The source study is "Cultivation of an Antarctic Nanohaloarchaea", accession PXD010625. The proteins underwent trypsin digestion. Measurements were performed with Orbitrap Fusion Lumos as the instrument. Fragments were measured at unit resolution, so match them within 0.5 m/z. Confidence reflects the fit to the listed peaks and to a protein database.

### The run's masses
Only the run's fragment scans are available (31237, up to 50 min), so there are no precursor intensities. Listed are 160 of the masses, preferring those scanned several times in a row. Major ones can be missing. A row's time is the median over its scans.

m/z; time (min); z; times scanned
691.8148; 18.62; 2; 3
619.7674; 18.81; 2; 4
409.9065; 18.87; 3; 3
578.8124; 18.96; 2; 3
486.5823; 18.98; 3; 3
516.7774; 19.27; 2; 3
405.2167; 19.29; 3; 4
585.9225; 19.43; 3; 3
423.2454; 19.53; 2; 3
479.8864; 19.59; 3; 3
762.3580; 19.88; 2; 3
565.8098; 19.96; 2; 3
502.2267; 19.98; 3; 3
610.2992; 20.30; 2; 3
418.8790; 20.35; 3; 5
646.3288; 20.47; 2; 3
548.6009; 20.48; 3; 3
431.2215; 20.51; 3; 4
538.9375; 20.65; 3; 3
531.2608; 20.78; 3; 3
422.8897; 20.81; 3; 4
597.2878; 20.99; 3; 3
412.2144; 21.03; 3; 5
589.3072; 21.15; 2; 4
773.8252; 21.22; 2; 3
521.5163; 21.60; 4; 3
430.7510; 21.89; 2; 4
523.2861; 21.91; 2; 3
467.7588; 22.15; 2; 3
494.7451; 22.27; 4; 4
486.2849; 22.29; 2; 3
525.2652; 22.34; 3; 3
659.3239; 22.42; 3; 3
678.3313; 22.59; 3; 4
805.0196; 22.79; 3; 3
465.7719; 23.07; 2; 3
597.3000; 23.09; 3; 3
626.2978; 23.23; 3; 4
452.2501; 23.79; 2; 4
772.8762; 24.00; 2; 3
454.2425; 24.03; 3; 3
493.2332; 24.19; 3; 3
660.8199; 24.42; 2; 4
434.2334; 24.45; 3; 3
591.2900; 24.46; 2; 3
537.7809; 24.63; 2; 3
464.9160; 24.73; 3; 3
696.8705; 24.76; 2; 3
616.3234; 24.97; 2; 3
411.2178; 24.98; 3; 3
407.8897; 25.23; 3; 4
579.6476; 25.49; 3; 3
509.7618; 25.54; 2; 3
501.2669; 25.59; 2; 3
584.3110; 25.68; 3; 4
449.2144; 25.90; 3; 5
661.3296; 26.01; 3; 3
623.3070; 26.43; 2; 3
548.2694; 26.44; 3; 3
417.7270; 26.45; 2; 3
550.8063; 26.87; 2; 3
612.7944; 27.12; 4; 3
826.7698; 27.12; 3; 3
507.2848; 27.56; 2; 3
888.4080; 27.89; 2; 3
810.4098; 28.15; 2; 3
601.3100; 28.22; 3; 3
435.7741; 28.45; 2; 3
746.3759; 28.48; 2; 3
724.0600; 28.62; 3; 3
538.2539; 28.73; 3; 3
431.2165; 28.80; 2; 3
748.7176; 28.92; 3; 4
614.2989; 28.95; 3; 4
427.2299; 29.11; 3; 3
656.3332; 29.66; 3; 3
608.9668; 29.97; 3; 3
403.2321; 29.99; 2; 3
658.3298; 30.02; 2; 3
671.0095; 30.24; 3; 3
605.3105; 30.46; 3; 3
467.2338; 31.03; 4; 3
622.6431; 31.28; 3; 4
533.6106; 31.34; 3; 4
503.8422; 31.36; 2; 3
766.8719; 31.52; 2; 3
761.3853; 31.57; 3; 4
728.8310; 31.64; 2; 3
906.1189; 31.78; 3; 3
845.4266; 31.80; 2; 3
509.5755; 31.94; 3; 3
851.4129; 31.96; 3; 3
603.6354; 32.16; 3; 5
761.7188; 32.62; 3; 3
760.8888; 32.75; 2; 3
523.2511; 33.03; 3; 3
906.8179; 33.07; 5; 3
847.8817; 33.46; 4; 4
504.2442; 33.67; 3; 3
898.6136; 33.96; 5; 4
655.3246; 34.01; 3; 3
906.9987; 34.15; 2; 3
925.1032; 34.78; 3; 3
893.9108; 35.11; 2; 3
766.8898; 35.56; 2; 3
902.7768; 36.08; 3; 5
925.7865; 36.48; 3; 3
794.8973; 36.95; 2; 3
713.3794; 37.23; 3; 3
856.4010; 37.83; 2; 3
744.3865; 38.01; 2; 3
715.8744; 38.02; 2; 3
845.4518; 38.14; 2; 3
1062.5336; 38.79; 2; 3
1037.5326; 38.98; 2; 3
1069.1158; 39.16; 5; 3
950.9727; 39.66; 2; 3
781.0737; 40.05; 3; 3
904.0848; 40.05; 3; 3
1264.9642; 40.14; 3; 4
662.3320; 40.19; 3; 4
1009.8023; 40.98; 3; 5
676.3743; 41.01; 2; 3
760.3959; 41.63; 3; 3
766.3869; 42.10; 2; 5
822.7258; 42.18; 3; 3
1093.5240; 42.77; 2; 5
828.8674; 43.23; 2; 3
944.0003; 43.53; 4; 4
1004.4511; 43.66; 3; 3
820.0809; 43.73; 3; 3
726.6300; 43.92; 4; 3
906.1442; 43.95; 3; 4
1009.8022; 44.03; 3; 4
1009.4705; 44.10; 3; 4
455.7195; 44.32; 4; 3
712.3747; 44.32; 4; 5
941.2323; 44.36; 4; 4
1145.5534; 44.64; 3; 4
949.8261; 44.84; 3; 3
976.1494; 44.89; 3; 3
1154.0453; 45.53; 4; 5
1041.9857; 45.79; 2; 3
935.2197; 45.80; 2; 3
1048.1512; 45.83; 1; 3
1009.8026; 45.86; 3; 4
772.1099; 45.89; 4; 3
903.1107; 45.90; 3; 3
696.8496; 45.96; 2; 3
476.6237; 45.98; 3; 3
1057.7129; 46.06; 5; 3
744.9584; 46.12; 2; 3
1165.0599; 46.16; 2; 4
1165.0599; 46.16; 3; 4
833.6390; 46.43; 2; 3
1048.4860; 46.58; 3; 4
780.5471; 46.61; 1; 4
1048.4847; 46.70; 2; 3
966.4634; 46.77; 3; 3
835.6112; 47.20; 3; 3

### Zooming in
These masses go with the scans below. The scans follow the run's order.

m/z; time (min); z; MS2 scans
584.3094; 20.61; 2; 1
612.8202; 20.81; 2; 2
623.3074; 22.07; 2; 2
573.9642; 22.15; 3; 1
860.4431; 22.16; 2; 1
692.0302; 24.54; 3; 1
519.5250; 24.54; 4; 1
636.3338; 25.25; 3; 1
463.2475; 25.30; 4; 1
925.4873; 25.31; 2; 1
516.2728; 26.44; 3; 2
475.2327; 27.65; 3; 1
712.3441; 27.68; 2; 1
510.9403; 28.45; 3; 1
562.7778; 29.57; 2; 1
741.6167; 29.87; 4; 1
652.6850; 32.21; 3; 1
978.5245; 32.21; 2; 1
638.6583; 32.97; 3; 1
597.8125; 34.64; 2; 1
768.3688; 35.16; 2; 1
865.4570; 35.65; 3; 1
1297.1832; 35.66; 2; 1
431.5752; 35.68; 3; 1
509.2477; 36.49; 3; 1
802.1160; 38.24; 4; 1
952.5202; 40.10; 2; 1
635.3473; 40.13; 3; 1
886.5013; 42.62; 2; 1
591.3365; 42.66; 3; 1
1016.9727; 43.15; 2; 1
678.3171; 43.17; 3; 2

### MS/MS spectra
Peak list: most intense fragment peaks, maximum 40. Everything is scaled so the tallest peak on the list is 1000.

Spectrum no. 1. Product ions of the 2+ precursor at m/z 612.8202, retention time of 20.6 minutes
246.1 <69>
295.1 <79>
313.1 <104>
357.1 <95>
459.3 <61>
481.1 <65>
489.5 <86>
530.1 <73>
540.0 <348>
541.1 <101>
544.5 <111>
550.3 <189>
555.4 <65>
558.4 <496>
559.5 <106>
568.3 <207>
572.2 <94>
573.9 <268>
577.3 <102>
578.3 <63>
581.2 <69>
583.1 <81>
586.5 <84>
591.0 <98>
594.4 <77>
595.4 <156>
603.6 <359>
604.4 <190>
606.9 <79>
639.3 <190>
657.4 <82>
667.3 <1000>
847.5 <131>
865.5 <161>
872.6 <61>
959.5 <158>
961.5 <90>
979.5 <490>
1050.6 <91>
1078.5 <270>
Fragment ions:
b6 667.3
y5 558.4
b9 979.5
precursor-H2O++ 603.6
b10++ 540.0
b10 1078.5
b5 568.3
a6 or y6-H2O 639.3
b5-H2O 550.3
b8 865.5
y9 959.5
b8-H2O 847.5
y5 isotope 559.5
b9-H2O 961.5
y6 657.4
y2 246.1
y8 872.6
Suggested sequence: (cam)-HASSQVPTNVK (about even, 55%) or H(cam)ASSQVPTNVK (less likely, 15%)
Positional isomers that this scan does not fully resolve.

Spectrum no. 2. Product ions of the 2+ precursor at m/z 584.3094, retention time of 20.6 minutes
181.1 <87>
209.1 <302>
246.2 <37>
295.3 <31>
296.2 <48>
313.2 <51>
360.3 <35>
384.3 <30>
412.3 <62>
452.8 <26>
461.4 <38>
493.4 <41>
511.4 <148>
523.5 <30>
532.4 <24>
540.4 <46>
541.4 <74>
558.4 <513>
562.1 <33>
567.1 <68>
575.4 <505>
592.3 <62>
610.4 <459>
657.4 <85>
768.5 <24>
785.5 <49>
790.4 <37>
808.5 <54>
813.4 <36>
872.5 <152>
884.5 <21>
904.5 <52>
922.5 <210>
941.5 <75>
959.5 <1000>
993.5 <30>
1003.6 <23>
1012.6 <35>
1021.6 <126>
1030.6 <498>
Fragment ions:
y9 959.5
y5 558.4
precursor-H2O++ 575.4
y10 1030.6
b6 610.4
b2 209.1
b9 922.5
y8 872.5
b5 or b10++ 511.4
b10 1021.6
a2 181.1
y6 657.4
y9-H2O 941.5
y5-NH3 541.4
b6-H2O 592.3
b8 808.5
b9-H2O 904.5
y7 785.5
b3 296.2
y5-H2O 540.4
b5-H2O 493.4
y4 461.4
b8-H2O 790.4
y2 246.2
y10-H2O 1012.6
y3 360.3
a10 993.5
y7-H2O++ 384.3
y7-NH3 768.5
b10-H2O 1003.6
Suggested sequence: HASSQVPTNVK (almost certain, 99%)

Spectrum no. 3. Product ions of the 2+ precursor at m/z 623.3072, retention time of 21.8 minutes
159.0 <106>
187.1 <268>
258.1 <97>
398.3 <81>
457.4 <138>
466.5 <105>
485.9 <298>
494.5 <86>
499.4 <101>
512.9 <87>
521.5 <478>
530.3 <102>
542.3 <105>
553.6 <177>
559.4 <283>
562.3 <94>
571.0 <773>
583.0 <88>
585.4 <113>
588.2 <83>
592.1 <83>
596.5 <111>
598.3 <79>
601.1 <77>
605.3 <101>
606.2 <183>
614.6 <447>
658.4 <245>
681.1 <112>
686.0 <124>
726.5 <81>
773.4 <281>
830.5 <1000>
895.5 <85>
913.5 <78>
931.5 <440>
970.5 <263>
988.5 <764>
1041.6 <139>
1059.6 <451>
Fragment ions:
y8 830.5
y10 988.5
y11-H2O++ 521.5
y11 1059.6
precursor-H2O++ 614.6
y9 931.5
y10-H2O++ 485.9
y5 559.4
y7 773.4
b2 187.1
y10-H2O 970.5
y6 658.4
y11-H2O 1041.6
y9-H2O++ 457.4
a2 159.0
y9++ 466.5
y5-NH3 542.3
y11++ 530.3
b3 258.1
b7 588.2
b5-H2O 398.3
y9-H2O 913.5
Suggested sequence: GEAGTGDVNQAVK (almost certain, 99%)

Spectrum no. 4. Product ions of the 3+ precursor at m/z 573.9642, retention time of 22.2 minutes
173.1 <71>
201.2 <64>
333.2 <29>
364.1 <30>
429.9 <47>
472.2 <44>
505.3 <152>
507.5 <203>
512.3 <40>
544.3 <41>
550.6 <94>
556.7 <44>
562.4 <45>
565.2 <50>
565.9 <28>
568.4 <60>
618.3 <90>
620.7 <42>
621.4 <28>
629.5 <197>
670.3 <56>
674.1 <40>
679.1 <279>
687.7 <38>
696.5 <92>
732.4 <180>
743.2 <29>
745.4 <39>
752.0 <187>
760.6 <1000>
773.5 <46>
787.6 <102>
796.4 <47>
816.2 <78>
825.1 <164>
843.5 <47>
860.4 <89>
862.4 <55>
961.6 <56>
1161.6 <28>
Fragment ions:
y13++ 760.6
y12++ 679.1
y13+++ 507.5
y11++ 629.5
y14++ 825.1
b14++ 787.6
y14+++ 550.6
a2 173.1
b2 201.2
b8 862.4
y7++ 429.9
y6 745.4
b3 364.1
b11 1161.6
Suggested sequence: AEYVGRGELADRQQK (almost certain, 99%)

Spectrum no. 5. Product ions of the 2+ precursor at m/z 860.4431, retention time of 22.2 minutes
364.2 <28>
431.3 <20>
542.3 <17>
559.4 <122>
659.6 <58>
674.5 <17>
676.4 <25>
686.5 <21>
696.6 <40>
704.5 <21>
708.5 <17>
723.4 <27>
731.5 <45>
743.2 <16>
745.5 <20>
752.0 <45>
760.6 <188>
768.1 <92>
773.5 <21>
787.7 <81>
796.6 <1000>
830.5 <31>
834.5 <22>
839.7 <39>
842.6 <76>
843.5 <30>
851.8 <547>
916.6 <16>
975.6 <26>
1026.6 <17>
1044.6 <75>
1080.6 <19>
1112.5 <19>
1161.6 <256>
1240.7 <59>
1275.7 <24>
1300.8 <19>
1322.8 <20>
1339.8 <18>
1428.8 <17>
The same neutral mass as scan 4, in a different charge state and at about the same time. The peaks in common include that scan's b3, b11, b14++, y6 and y13++.
Fragment ions:
precursor-H2O++ 851.8
b11 1161.6
y13++ 760.6
y4 559.4
b14++ 787.7
y9 1044.6
y11-NH3 1240.7
b3 364.2
b13++ 723.4
b9 975.6
b6 676.4
a8 834.5
y6 745.5
y12-NH3 1339.8
y4-NH3 542.3
y9-H2O 1026.6
y5 674.5
Suggested sequence: AEYVGRGELADRQQK (almost certain, 99%)

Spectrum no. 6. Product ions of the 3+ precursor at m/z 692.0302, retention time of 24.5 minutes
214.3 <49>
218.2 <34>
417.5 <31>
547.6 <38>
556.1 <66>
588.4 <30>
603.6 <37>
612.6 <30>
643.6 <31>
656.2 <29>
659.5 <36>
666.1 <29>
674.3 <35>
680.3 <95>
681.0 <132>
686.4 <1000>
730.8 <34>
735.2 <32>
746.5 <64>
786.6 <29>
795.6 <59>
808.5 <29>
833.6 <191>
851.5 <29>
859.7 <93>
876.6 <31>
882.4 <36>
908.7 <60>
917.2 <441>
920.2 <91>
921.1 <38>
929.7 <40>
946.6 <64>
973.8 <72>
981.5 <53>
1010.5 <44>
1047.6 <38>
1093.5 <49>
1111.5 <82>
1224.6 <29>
Fragment ions:
precursor-H2O+++ 686.4
y16++ 917.2
y8 833.6
y15++ 859.7
b16-H2O++ 920.2
b9-NH3 1111.5
y17++ 973.8
y9 946.6
y7 746.5
y14++ 795.6
a2 214.3
b8-NH3 1010.5
y10 1047.6
b7-NH3 882.4
y6 659.5
y2 218.2
y8++ 417.5
b10-NH3 1224.6
y14-H2O++ 786.6
Suggested sequence: QIDQEREQTLSSAKLEAK (almost certain, 99%)

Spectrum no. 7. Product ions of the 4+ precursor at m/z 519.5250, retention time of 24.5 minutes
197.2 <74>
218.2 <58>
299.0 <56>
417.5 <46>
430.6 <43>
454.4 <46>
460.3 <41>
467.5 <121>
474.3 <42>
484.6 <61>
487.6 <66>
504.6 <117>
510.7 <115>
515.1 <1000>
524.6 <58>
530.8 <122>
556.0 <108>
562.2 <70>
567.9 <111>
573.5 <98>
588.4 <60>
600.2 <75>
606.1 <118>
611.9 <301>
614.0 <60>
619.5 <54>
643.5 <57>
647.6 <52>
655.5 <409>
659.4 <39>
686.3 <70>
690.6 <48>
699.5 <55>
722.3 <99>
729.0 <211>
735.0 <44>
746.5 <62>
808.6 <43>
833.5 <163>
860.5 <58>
Fragment ions:
precursor-H2O++++ 515.1
y16+++ 611.9
y8 833.5
y14+++ 530.8
b9-H2O++ 556.0
y13-NH3++ or y13-H2O++ 722.3
y15+++ 573.5
y7 746.5
y2 218.2
y4 460.3
y6 659.4
Suggested sequence: QIDQEREQTLSSAKLEAK selected as M+1 (almost certain, 99%)

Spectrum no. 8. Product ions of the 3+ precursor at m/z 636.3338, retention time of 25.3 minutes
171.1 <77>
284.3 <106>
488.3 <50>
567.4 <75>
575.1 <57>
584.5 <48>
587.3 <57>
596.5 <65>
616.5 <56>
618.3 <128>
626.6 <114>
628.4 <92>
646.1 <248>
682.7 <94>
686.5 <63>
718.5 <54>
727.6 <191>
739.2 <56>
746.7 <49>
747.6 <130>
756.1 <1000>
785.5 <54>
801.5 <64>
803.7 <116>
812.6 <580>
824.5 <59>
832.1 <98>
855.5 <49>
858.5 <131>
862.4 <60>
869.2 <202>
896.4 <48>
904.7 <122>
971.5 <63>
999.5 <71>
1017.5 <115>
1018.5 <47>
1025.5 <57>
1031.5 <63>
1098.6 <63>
Fragment ions:
y14++ 756.1
y15++ 812.6
y12++ 646.1
y16++ 869.2
y13++ 727.6
y17++ 904.7
y15-H2O++ 803.7
b3 284.3
b2 171.1
y13-H2O++ 718.5
y4 488.3
Suggested sequence: VAIIGYGSQGHAH(cam)ANNLK (about even, 45%) or VAIIGYGSQGH(cam)AHANNLK (less likely, 20%)
Positional isomers that this scan does not fully resolve.

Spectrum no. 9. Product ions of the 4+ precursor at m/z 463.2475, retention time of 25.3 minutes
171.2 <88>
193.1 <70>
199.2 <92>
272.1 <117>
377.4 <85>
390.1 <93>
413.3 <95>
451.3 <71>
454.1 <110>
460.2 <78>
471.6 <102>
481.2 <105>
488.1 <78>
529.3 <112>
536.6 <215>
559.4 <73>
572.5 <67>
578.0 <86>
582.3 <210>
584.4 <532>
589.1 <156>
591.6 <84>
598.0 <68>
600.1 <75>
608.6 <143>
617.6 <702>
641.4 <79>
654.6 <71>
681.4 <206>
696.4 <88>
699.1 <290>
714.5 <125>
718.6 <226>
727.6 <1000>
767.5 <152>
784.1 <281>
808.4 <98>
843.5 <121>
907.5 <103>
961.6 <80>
Fragment ions:
y14++ 727.6
y12++ or b6 617.6
y17+++ 584.4
y13++ 699.1
y15++ 784.1
y14-H2O++ 718.6
y11++ 589.1
y7 767.5
y12-H2O++ 608.6
b17-H2O++ 843.5
y9++ 481.2
b2 171.2
y6 696.4
b12++ 578.0
y9 961.6
y5 559.4
Suggested sequence: VAIIGYGSQGHAHANNLK (almost certain, 99%)

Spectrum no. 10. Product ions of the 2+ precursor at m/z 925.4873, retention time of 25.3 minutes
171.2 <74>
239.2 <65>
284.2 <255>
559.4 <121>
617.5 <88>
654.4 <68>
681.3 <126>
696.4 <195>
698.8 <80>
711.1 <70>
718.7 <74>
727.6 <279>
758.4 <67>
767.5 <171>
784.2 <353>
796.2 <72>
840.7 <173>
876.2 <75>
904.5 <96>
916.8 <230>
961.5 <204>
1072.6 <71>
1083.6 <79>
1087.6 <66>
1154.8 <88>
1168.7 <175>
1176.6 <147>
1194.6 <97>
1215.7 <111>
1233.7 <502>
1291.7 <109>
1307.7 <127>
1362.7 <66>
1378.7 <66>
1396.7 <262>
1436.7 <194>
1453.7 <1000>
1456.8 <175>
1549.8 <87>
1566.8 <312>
Same neutral mass as scan 9, in a different charge state and at about the same time. The peaks in common include that scan's b2, y5, y6, y7, y9, y13++, y14++ and y15++.
Fragment ions:
y14 1453.7
y12 1233.7
y15++ 784.2
y15 1566.8
y14++ 727.6
y13 1396.7
b3 284.2
precursor-H2O++ 916.8
y9 961.5
y6 696.4
y14-NH3 1436.7
y16++ 840.7
y7 767.5
y11 1176.6
y5 559.4
y12-H2O 1215.7
b13 1291.7
y8 904.5
b6 or y12++ 617.5
b12 1154.8
y15-NH3 1549.8
y13++ 698.8
b11 1083.6
y17++ 876.2
b2 171.2
b16++ 796.2
y10-NH3 1072.6
b14 1362.7
y13-H2O 1378.7
Suggested sequence: VAIIGYGSQGHAHANNLK (almost certain, 99%)

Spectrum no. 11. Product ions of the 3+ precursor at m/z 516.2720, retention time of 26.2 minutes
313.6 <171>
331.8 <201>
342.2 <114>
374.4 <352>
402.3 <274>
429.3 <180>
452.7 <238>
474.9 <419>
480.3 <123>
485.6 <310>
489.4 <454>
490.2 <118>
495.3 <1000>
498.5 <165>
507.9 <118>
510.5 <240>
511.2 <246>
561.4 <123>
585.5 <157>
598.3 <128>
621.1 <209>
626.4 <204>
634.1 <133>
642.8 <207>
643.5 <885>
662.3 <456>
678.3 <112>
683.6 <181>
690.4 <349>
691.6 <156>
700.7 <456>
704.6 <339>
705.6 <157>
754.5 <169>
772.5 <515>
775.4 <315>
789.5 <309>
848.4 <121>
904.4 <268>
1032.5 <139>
Fragment ions:
y5 643.5
y6 772.5
y11++ 700.7
b5 662.3
b6 775.4
y3 402.3
b7 904.4
precursor-H2O+++ 510.5
b7++ 452.7
y10++ 642.8
y5-NH3 626.4
b5++ 331.8
y6-H2O 754.5
y9++ 585.5
b8 1032.5
y10-H2O++ 634.1
Suggested sequence: M(ox)DDRQIEQLVRK (almost certain, 99%)

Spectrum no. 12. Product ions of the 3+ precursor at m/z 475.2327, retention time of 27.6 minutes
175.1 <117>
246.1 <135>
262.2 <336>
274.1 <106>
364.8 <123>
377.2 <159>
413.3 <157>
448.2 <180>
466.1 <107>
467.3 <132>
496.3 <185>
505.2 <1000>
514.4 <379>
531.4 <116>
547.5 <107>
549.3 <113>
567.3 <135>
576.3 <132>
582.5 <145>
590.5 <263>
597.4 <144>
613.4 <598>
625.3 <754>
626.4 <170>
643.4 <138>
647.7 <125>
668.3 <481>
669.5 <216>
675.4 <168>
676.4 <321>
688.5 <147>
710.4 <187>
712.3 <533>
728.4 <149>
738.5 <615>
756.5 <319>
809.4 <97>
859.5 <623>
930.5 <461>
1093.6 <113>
Fragment ions:
y5 505.2
b11++ or b5-H2O 625.3
y6 668.3
b4 514.4
y2 262.2
b6 756.5
y10++ 590.5
b4-H2O 496.3
y4 448.2
y3 377.2
b5 643.4
y11++ 647.7
y1 175.1
Suggested sequence: EDIRELYGADSR (almost certain, 99%)

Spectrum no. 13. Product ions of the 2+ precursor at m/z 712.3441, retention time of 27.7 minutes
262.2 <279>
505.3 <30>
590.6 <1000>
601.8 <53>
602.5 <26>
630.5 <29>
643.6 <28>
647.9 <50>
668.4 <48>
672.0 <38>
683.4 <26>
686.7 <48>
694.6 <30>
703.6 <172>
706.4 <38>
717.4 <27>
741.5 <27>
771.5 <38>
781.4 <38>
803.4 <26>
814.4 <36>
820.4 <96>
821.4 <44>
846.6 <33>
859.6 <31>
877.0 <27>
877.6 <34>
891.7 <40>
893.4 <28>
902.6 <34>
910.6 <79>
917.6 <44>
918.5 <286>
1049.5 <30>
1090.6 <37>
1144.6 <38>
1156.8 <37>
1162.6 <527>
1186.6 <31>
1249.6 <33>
Same neutral mass as scan 12, in a different charge state and at about the same time. Shared peaks include scan 12's y2, y5, y6, y10++ and y11++.
Fragment ions:
y10++ 590.6
b10 1162.6
y2 262.2
precursor-H2O++ 703.6
y8 910.6
y11++ 647.9
y6 668.4
b10-H2O 1144.6
y7 781.4
b11 1249.6
y5 505.3
y9-NH3 1049.5
y8-NH3 893.4
Suggested sequence: EDIRELYGADSR (almost certain, 99%)

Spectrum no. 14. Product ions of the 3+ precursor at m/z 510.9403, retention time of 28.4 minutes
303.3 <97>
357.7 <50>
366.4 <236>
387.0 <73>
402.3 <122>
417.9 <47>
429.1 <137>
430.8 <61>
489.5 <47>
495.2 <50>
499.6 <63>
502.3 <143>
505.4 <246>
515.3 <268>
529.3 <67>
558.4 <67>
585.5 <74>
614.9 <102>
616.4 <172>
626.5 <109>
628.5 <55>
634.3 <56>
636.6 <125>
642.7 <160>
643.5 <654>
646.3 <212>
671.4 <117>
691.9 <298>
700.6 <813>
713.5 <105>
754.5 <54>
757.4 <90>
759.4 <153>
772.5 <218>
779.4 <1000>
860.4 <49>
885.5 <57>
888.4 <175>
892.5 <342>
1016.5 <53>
Against scan 11, this peptide measures about 16.00 Da lighter. The peaks in common include that scan's y3, y5, y6, y9++ and y11++. Moved by the same mass: that scan's b5 to 646.3, b6 to 759.4, b7 to 888.4, b8 to 1016.5.
Fragment ions:
y11++ 700.6
y5 643.5
y4 515.3
precursor-H2O+++ 505.4
y6 772.5
b5 646.3
b7 888.4
b6 759.4
y10+++ 429.1
y3 402.3
y5-NH3 626.5
b10++ 614.9
y2 303.3
y9++ 585.5
y6++ 387.0
y7 885.5
y6-H2O 754.5
b8 1016.5
Suggested sequence: MDDRQIEQLVRK (almost certain, 99%)

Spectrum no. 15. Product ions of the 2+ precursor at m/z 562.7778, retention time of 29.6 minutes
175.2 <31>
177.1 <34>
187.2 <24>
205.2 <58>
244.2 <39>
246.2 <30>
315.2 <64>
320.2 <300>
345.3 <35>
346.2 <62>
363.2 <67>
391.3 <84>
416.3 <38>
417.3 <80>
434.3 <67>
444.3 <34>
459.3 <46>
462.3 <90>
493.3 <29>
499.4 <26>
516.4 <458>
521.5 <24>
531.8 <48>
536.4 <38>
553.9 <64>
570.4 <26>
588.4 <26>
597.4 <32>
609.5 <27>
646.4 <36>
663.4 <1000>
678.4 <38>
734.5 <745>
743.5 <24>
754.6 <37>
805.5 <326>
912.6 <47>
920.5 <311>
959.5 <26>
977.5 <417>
Fragment ions:
y6 663.4
y7 734.5
y5 516.4
y10 977.5
y8 805.5
y9 920.5
b3 320.2
b5 462.3
b4 391.3
a5 434.3
a4 363.2
precursor-H2O++ 553.9
b2 205.2
y4 459.3
y6-NH3 646.4
y3 345.3
b5-H2O 444.3
a2 177.1
y1 175.2
y2 246.2
y10-H2O 959.5
y5-NH3 499.4
b2-H2O 187.2
Suggested sequence: FGDAAFGNVAR (almost certain, 99%)

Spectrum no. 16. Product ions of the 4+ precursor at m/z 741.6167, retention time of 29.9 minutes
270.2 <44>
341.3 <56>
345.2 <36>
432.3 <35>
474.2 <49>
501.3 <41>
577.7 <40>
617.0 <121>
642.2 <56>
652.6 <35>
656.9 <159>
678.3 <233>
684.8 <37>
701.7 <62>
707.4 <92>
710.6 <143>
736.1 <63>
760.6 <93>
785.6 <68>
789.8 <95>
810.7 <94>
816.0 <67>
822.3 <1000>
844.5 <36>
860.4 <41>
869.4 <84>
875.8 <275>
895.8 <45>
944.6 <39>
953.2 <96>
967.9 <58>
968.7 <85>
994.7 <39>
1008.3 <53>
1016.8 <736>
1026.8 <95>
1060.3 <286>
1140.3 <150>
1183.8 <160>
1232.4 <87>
Fragment ions:
y19++ 1016.8
y20++ 1060.3
y19+++ 678.3
y22++ 1183.8
y21++ 1140.3
y13++ 710.6
y22+++ 789.8
y15++ 810.7
y20+++ 707.4
y23++ 1232.4
y8 785.6
y18++ 967.9
y12++ 642.2
b4 341.3
b3 270.2
b5 501.3
Suggested sequence: VGLAC(cam)PSC(cam)SPGEETVHEVLRPGGQATVR (almost certain, 99%)

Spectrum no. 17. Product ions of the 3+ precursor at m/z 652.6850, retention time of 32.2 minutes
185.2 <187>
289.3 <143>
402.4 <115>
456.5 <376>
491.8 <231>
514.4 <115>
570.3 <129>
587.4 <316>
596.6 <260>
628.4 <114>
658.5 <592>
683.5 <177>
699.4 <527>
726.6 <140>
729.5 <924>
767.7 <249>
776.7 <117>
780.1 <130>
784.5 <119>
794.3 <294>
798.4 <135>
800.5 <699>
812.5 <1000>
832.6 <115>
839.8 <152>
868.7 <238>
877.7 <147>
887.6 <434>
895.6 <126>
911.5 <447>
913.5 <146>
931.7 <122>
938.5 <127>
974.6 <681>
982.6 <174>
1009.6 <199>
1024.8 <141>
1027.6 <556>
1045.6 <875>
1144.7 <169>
Fragment ions:
b8 812.5
y8 729.5
y12 1045.6
y9 800.5
y11 974.6
y7 658.5
b7 699.4
b9 911.5
y10 887.6
b9++ 456.5
y6 587.4
b10++ 491.8
b2 185.2
b10 982.6
y13 1144.7
y19-H2O++ 877.7
y3 289.3
a8 784.5
b5 or y12-H2O++ 514.4
y4 402.4
Suggested sequence: LAAEEGQLVASSAAANAIAAK (almost certain, 99%)

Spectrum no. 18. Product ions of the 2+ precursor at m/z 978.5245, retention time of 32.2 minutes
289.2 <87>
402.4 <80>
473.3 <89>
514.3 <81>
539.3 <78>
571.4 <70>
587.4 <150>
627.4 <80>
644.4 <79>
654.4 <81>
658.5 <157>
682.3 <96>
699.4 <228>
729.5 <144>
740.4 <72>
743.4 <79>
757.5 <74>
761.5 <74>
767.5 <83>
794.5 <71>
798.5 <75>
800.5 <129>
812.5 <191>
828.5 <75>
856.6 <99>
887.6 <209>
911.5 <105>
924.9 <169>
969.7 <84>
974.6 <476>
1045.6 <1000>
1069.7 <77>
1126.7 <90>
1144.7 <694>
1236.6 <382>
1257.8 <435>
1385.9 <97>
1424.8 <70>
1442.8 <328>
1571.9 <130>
The same neutral mass as scan 17, in a different charge state and at about the same time. Shared peaks include that scan's y6, y7, y8, y9, y10, y11, y12 and y13.
Fragment ions:
y12 1045.6
y13 1144.7
y11 974.6
y14 1257.8
y16 1442.8
b7 699.4
y10 887.6
b8 812.5
y7 658.5
y6 587.4
y8 729.5
y17 1571.9
y9 800.5
b9 911.5
y15 1385.9
b7-NH3 682.3
y13-H2O 1126.7
y5 473.3
y3 289.2
precursor-H2O++ 969.7
b5 514.3
y4 402.4
b11 1069.7
b8-H2O 794.5
b6 571.4
y16-H2O 1424.8
Suggested sequence: LAAEEGQLVASSAAANAIAAK (almost certain, 99%)

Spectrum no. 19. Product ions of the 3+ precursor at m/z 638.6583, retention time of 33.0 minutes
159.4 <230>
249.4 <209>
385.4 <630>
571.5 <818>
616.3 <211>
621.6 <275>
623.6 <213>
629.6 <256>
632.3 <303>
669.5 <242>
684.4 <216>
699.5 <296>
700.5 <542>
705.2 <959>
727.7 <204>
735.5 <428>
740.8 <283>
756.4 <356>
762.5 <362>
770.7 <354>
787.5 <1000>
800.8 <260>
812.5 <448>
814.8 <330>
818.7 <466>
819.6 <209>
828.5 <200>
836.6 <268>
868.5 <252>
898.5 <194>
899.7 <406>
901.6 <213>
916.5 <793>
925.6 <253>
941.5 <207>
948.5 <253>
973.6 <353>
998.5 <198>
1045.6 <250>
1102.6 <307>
Fragment ions:
y6 787.5
y4 571.5
y7 916.5
y3 385.4
y5 700.5
b8 812.5
b13-H2O++ 756.4
y8 1102.6
b7 699.5
b9 998.5
y7-H2O 898.5
Suggested sequence: AKELAGELE(cam)ESEWPIR (less likely, 20%) or AKELAGE(cam)LEESEWPIR (less likely, 5%) or AKE(cam)LAGELEESEWPIR (less likely, 5%) or AKELAGELEE(cam)SEWPIR (less likely, 5%)
Positional isomers that this scan does not fully resolve.

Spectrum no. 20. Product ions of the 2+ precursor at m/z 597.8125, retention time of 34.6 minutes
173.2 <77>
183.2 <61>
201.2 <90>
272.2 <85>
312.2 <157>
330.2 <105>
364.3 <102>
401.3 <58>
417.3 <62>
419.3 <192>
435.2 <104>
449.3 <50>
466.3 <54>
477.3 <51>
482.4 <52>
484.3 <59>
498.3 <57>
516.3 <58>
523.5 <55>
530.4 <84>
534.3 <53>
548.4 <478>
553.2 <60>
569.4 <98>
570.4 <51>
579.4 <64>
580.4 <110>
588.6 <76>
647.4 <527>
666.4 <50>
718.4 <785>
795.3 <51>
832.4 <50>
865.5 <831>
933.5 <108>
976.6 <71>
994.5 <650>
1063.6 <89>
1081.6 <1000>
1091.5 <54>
Fragment ions:
y9 1081.6
y7 865.5
y6 718.4
y8 994.5
y5 647.4
y4 or b5 548.4
y3 419.3
b3-H2O 312.2
b3 330.2
b2 201.2
y9-H2O 1063.6
y2 272.2
b5-H2O or y4-H2O 530.4
a2 173.2
y8-H2O 976.6
b2-H2O 183.2
y3-H2O 401.3
b4 477.3
a4 449.3
Suggested sequence: ISEFAVEFPR (almost certain, 99%)

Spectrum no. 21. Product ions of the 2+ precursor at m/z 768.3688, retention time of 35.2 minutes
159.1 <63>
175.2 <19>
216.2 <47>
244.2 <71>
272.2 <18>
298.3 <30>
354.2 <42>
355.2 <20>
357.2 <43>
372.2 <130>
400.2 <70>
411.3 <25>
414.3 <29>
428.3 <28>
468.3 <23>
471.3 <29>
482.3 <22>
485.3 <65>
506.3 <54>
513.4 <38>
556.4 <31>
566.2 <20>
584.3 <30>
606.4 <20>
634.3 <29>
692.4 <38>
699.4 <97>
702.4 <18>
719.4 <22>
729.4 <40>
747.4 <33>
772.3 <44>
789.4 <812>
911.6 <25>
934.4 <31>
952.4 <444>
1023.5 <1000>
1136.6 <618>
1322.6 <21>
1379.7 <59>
Fragment ions:
y9 1023.5
y7 789.4
y10 1136.6
y8 952.4
a4 372.2
b4 400.2
a5 485.3
imm. W 159.1
y12 1379.7
y4 506.3
y7-NH3 772.3
b7-H2O 729.4
b5 513.4
y6 692.4
b7 747.4
a6 556.4
y8-H2O 934.4
b6 584.3
a7 719.4
y11 1322.6
y1 175.2
Suggested sequence: GVGWIAYPGEAMER (almost certain, 99%)

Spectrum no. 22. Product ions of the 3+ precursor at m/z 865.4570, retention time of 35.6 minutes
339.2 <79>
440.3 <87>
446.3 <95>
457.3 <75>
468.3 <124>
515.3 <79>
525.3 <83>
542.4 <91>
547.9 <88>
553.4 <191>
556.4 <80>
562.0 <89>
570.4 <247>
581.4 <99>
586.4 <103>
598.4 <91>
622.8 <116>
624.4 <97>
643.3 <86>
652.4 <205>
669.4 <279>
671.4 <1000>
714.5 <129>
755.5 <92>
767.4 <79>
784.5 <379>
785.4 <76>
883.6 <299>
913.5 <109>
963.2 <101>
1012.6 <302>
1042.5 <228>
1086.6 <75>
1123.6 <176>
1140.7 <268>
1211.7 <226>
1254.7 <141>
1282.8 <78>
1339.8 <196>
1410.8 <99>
Fragment ions:
y6 671.4
y7 784.5
y9 1012.6
y8 883.6
b7 669.4
y10 1140.7
b6 570.4
y11 1211.7
b7-NH3 652.4
y13 1339.8
b6-NH3 553.4
y10-NH3 1123.6
b14 1254.7
y20++ 963.2
y14 1410.8
y4 446.3
a6 542.4
b5-NH3 440.3
y5-H2O 556.4
y7-NH3 767.4
y12 1282.8
y7 isotope 785.4
b5 457.3
Suggested sequence: AAAENIVPTSTGAAGAAQEVLPQLEGK selected as M+1 (almost certain, 99%)

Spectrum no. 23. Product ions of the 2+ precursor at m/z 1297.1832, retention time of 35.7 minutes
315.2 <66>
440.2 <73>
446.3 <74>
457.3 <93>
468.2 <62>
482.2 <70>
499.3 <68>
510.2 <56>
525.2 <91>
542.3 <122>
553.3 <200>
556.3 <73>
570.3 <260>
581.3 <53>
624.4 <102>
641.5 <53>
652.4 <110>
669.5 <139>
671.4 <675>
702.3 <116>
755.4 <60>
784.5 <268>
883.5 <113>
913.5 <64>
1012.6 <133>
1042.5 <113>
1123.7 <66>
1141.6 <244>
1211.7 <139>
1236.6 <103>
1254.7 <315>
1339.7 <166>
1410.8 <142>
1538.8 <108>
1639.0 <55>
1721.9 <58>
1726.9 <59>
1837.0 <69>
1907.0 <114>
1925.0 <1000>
Fragment ions:
y20 1925.0
y6 671.4
b14 1254.7
y7 784.5
b6 570.3
b6-NH3 553.3
y13 1339.7
y14 1410.8
y11 1211.7
b7 669.5
y9 1012.6
a6 542.3
y20-H2O 1907.0
y8 883.5
b7-NH3 652.4
y16 1538.8
b14-H2O 1236.6
b5 457.3
y4 446.3
y5-H2O 556.3
b5-NH3 440.2
y10-NH3 1123.7
y18 1726.9
a7 641.5
Suggested sequence: AAAENIVPTSTGAAGAAQEVLPQLEGK (almost certain, 99%)

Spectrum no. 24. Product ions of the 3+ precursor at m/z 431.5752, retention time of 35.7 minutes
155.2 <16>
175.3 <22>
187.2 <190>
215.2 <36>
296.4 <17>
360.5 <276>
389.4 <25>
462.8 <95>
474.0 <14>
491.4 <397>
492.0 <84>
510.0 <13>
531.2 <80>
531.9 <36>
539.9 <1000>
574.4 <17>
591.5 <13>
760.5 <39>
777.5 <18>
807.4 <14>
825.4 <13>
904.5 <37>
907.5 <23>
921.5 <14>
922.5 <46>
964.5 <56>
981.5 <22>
Fragment ions:
y9++ 539.9
y8++ 491.4
y9+++ or y5++ 360.5
a2 187.2
y7++ 462.8
y8-NH3 964.5
y6-NH3 760.5
b2 215.2
y6++ 389.4
y7-NH3 907.5
y1 175.3
y8 981.5
y6 777.5
y4 591.5
Suggested sequence: TLPGFGELFRR (almost certain, 99%)

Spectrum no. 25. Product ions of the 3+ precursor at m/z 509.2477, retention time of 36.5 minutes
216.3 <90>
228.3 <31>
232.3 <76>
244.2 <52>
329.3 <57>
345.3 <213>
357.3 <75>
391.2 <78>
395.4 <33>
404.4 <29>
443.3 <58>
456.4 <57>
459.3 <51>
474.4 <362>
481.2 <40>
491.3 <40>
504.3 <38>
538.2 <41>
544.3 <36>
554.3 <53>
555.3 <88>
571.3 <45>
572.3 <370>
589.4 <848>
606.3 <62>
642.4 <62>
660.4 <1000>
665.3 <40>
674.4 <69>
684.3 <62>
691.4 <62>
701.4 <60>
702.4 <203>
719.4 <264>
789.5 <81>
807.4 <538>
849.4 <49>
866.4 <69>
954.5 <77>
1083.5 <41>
Fragment ions:
y6 660.4
y5 589.4
y7 807.4
b5 572.3
y4 474.4
b6 719.4
y3 345.3
b6-NH3 702.4
b2 216.3
b5-NH3 555.3
y7-H2O 789.5
y8 954.5
y2 232.3
b7 866.4
y6-H2O 642.4
b6-H2O 701.4
b4 443.3
y4-H2O 456.4
b3 329.3
b5-H2O 554.3
b7-NH3 849.4
y5-H2O 571.3
y9 1083.5
a5 544.3
y7-H2O++ 395.4
y7++ 404.4
Suggested sequence: SQINEFFADELGR (almost certain, 99%)

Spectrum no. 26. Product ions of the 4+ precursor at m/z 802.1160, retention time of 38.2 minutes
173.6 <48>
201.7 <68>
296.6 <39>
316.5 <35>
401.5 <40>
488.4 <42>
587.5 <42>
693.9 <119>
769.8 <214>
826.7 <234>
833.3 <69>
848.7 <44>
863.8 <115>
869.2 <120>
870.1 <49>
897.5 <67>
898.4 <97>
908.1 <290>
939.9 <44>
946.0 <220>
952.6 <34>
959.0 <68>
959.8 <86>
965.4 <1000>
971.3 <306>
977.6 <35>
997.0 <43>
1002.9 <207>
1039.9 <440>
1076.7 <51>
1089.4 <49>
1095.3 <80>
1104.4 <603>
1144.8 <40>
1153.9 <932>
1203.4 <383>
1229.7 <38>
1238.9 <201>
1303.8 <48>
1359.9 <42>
Fragment ions:
y18++ 1153.9
y17++ 1104.4
y16++ 1039.9
y19++ 1203.4
y15++ 971.3
y23+++ 946.0
y18+++ 769.8
y25+++ 1002.9
y20++ 1238.9
y21+++ 869.2
y17-H2O++ or y17-NH3++ 1095.3
y13++ 833.3
y14++ 897.5
y8 1076.7
y20-H2O++ 1229.7
y7 977.6
Suggested sequence: EALGDDEAVVEHFEETSRDVEFWNPER (almost certain, 99%)

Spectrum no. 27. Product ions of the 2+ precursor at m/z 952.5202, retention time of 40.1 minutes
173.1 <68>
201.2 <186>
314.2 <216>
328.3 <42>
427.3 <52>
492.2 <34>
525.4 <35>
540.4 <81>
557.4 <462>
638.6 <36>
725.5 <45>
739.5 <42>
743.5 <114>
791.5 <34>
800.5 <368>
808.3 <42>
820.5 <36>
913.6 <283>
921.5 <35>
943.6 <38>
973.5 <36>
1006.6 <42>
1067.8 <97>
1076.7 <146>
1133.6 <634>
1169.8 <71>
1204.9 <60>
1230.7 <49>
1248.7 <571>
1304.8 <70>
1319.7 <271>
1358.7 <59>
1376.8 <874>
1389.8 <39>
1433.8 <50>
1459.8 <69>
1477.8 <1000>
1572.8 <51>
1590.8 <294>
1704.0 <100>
Fragment ions:
y14 1477.8
y13 1376.8
y10 1133.6
y11 1248.7
y5 557.4
y7 800.5
y15 1590.8
y8 913.6
y12 1319.7
b3 314.2
b2 201.2
y9 1076.7
y6 743.5
y16 1704.0
y5-NH3 540.4
y14-H2O 1459.8
a2 173.1
y13-H2O 1358.7
b4 427.3
y15-H2O 1572.8
y11-H2O 1230.7
y6-H2O 725.5
y14++ 739.5
precursor-H2O++ 943.6
b7-H2O 638.6
b10-H2O 973.5
Suggested sequence: TVLLTGADGYLGWPTALR (almost certain, 99%)

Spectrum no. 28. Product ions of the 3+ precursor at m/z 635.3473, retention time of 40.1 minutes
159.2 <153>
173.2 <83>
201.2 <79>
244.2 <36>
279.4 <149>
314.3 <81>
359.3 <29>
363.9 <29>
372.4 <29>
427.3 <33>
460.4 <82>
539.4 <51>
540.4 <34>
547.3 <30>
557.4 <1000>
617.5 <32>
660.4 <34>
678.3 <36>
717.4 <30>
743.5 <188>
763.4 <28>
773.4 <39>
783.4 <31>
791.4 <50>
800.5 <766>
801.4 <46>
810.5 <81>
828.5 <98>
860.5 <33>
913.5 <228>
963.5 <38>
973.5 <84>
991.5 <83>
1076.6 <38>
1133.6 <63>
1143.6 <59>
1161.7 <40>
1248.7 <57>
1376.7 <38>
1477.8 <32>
Same neutral mass as scan 27, at another charge and at about the same time. The peaks in common include scan 27's y6, y7, y8, y9, y10, y11, y13 and y14.
Fragment ions:
y5 557.4
y7 800.5
y8 913.5
y6 743.5
imm. W 159.2
y5++ 279.4
b9 828.5
b10-H2O 973.5
a2 173.2
b10 991.5
y4 460.4
b3 314.3
b9-H2O 810.5
b2 201.2
y10 1133.6
b12-H2O 1143.6
y11 1248.7
y7 isotope 801.4
b12 1161.7
b15++ 773.4
y9 1076.6
y13 1376.7
y12++ 660.4
b4 427.3
y14 1477.8
y7-NH3 783.4
y3 359.3
y6++ 372.4
Suggested sequence: TVLLTGADGYLGWPTALR (almost certain, 99%)

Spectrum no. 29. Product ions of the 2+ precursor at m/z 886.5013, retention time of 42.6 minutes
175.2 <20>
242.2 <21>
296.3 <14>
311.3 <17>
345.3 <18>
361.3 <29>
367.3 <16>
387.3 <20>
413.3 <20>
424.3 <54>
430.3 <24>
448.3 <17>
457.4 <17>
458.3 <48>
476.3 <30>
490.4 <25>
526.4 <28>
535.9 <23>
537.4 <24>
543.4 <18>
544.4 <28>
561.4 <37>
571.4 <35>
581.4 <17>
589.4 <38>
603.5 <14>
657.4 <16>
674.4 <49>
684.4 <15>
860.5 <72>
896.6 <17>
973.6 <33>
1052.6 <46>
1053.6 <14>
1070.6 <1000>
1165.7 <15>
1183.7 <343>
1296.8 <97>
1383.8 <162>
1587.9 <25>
Fragment ions:
y10 1070.6
y11 1183.7
y13 1383.8
y12 1296.8
y8 860.5
b5-H2O 458.3
y10-H2O 1052.6
b6 589.4
a6 561.4
b6-H2O 571.4
y9 973.6
b5 476.3
a4 361.3
y15 1587.9
y4 490.4
y10++ 535.9
b3 242.2
y1 175.2
y6-NH3 657.4
y11-H2O 1165.7
y5 603.5
Suggested sequence: LAGFSILPIGEAISIDR (almost certain, 99%)

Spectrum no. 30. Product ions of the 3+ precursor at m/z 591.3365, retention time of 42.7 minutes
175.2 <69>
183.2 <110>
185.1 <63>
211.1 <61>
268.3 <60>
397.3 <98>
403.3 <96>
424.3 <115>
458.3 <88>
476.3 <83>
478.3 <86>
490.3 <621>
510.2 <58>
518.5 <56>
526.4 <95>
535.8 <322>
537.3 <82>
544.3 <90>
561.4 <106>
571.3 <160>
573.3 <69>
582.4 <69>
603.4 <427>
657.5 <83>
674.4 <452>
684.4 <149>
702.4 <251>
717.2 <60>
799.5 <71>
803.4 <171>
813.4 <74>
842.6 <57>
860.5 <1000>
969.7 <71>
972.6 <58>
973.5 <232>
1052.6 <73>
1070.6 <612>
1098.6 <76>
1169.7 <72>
Same neutral mass as scan 29, in a different charge state and at about the same time. Recurring here: scan 29's y1, y4, y5, y8, y9, y10 and y10++.
Fragment ions:
y8 860.5
y4 490.3
y10 1070.6
y6 674.4
y5 603.4
y10++ 535.8
b7 702.4
y9 973.5
y7 803.4
b6-H2O 571.3
b7-H2O or y13-NH3++ 684.4
a6 561.4
y3 403.3
b5-H2O 458.3
y9-H2O++ 478.3
y6-NH3 657.5
b5 or b10-H2O++ 476.3
b11 1098.6
y10-H2O 1052.6
b12 1169.7
b10 969.7
b8 799.5
y1 175.2
b2 185.1
y8-H2O 842.6
Suggested sequence: LAGFSILPIGEAISIDR (almost certain, 99%)

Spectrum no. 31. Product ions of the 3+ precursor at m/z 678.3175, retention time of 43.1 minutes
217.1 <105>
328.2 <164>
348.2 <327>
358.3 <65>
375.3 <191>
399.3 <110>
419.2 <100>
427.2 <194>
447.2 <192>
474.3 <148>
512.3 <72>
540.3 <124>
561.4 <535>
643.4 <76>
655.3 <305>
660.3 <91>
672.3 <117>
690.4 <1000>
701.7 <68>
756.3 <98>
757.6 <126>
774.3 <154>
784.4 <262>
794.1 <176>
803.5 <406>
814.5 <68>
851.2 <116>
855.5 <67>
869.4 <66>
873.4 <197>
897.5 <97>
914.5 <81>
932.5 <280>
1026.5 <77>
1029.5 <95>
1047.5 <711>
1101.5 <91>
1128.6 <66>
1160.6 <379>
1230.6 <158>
Fragment ions:
y6 690.4
y9 1047.5
y5 561.4
y7 803.5
y10 1160.6
b3 348.2
y8 932.5
b8 873.4
b4 447.2
y3 375.3
y14++ 794.1
b11 1230.6
b7 774.3
y4 474.3
b2 217.1
a4 419.2
b7-H2O 756.3
y9-H2O 1029.5
b10 1101.5
y8-H2O 914.5
b8-H2O 855.5
y3-NH3 358.3
Suggested sequence: TDMVPDDVLDEIESVAER (almost certain, 99%)

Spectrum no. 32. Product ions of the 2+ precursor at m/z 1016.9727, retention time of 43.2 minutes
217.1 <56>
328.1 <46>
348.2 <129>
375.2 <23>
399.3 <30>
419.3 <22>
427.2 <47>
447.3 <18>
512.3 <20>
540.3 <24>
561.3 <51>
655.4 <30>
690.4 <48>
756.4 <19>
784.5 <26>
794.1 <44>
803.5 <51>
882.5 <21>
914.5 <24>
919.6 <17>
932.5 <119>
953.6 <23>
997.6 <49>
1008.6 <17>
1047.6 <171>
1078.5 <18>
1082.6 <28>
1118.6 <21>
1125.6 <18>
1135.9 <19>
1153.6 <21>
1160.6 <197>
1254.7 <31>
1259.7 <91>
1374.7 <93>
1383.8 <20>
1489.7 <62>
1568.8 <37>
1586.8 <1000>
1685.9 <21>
Same neutral mass as scan 31, at another charge and at about the same time. The peaks in common include that scan's y3, y5, y6, y7, y8, y9, y10 and y14++.
Fragment ions:
y14 1586.8
y10 1160.6
y9 1047.6
b3 348.2
y8 932.5
y12 1374.7
y11 1259.7
y13 1489.7
b2 217.1
y7 803.5
y5 561.3
y6 690.4
y14++ 794.1
y14-H2O 1568.8
y8-H2O 914.5
y3 375.2
a4 419.3
y15 1685.9
b7-H2O 756.4
b4 447.3
Suggested sequence: TDMVPDDVLDEIESVAER (almost certain, 99%)

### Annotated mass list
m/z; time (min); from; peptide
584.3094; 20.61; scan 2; HASSQVPTNVK
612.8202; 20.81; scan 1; (cam)-HASSQVPTNVK (uncertain)
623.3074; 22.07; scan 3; GEAGTGDVNQAVK
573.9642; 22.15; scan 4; AEYVGRGELADRQQK
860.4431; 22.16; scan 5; AEYVGRGELADRQQK
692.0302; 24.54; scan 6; QIDQEREQTLSSAKLEAK
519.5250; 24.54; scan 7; QIDQEREQTLSSAKLEAK selected as M+1
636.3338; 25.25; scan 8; VAIIGYGSQGHAH(cam)ANNLK (only a guess)
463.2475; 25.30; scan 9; VAIIGYGSQGHAHANNLK
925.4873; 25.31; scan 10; VAIIGYGSQGHAHANNLK
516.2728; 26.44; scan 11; M(ox)DDRQIEQLVRK
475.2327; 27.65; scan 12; EDIRELYGADSR
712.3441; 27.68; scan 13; EDIRELYGADSR
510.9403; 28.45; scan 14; MDDRQIEQLVRK
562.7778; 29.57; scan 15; FGDAAFGNVAR
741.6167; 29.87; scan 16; VGLAC(cam)PSC(cam)SPGEETVHEVLRPGGQATVR
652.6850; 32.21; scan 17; LAAEEGQLVASSAAANAIAAK
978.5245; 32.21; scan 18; LAAEEGQLVASSAAANAIAAK
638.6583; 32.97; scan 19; AKELAGELE(cam)ESEWPIR (only a guess)
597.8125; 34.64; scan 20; ISEFAVEFPR
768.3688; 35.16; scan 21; GVGWIAYPGEAMER
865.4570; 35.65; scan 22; AAAENIVPTSTGAAGAAQEVLPQLEGK selected as M+1
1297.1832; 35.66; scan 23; AAAENIVPTSTGAAGAAQEVLPQLEGK
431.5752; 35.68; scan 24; TLPGFGELFRR
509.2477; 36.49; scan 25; SQINEFFADELGR
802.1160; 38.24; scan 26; EALGDDEAVVEHFEETSRDVEFWNPER
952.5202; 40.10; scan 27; TVLLTGADGYLGWPTALR
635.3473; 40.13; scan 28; TVLLTGADGYLGWPTALR
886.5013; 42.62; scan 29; LAGFSILPIGEAISIDR
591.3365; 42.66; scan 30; LAGFSILPIGEAISIDR
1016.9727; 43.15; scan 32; TDMVPDDVLDEIESVAER
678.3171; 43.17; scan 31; TDMVPDDVLDEIESVAER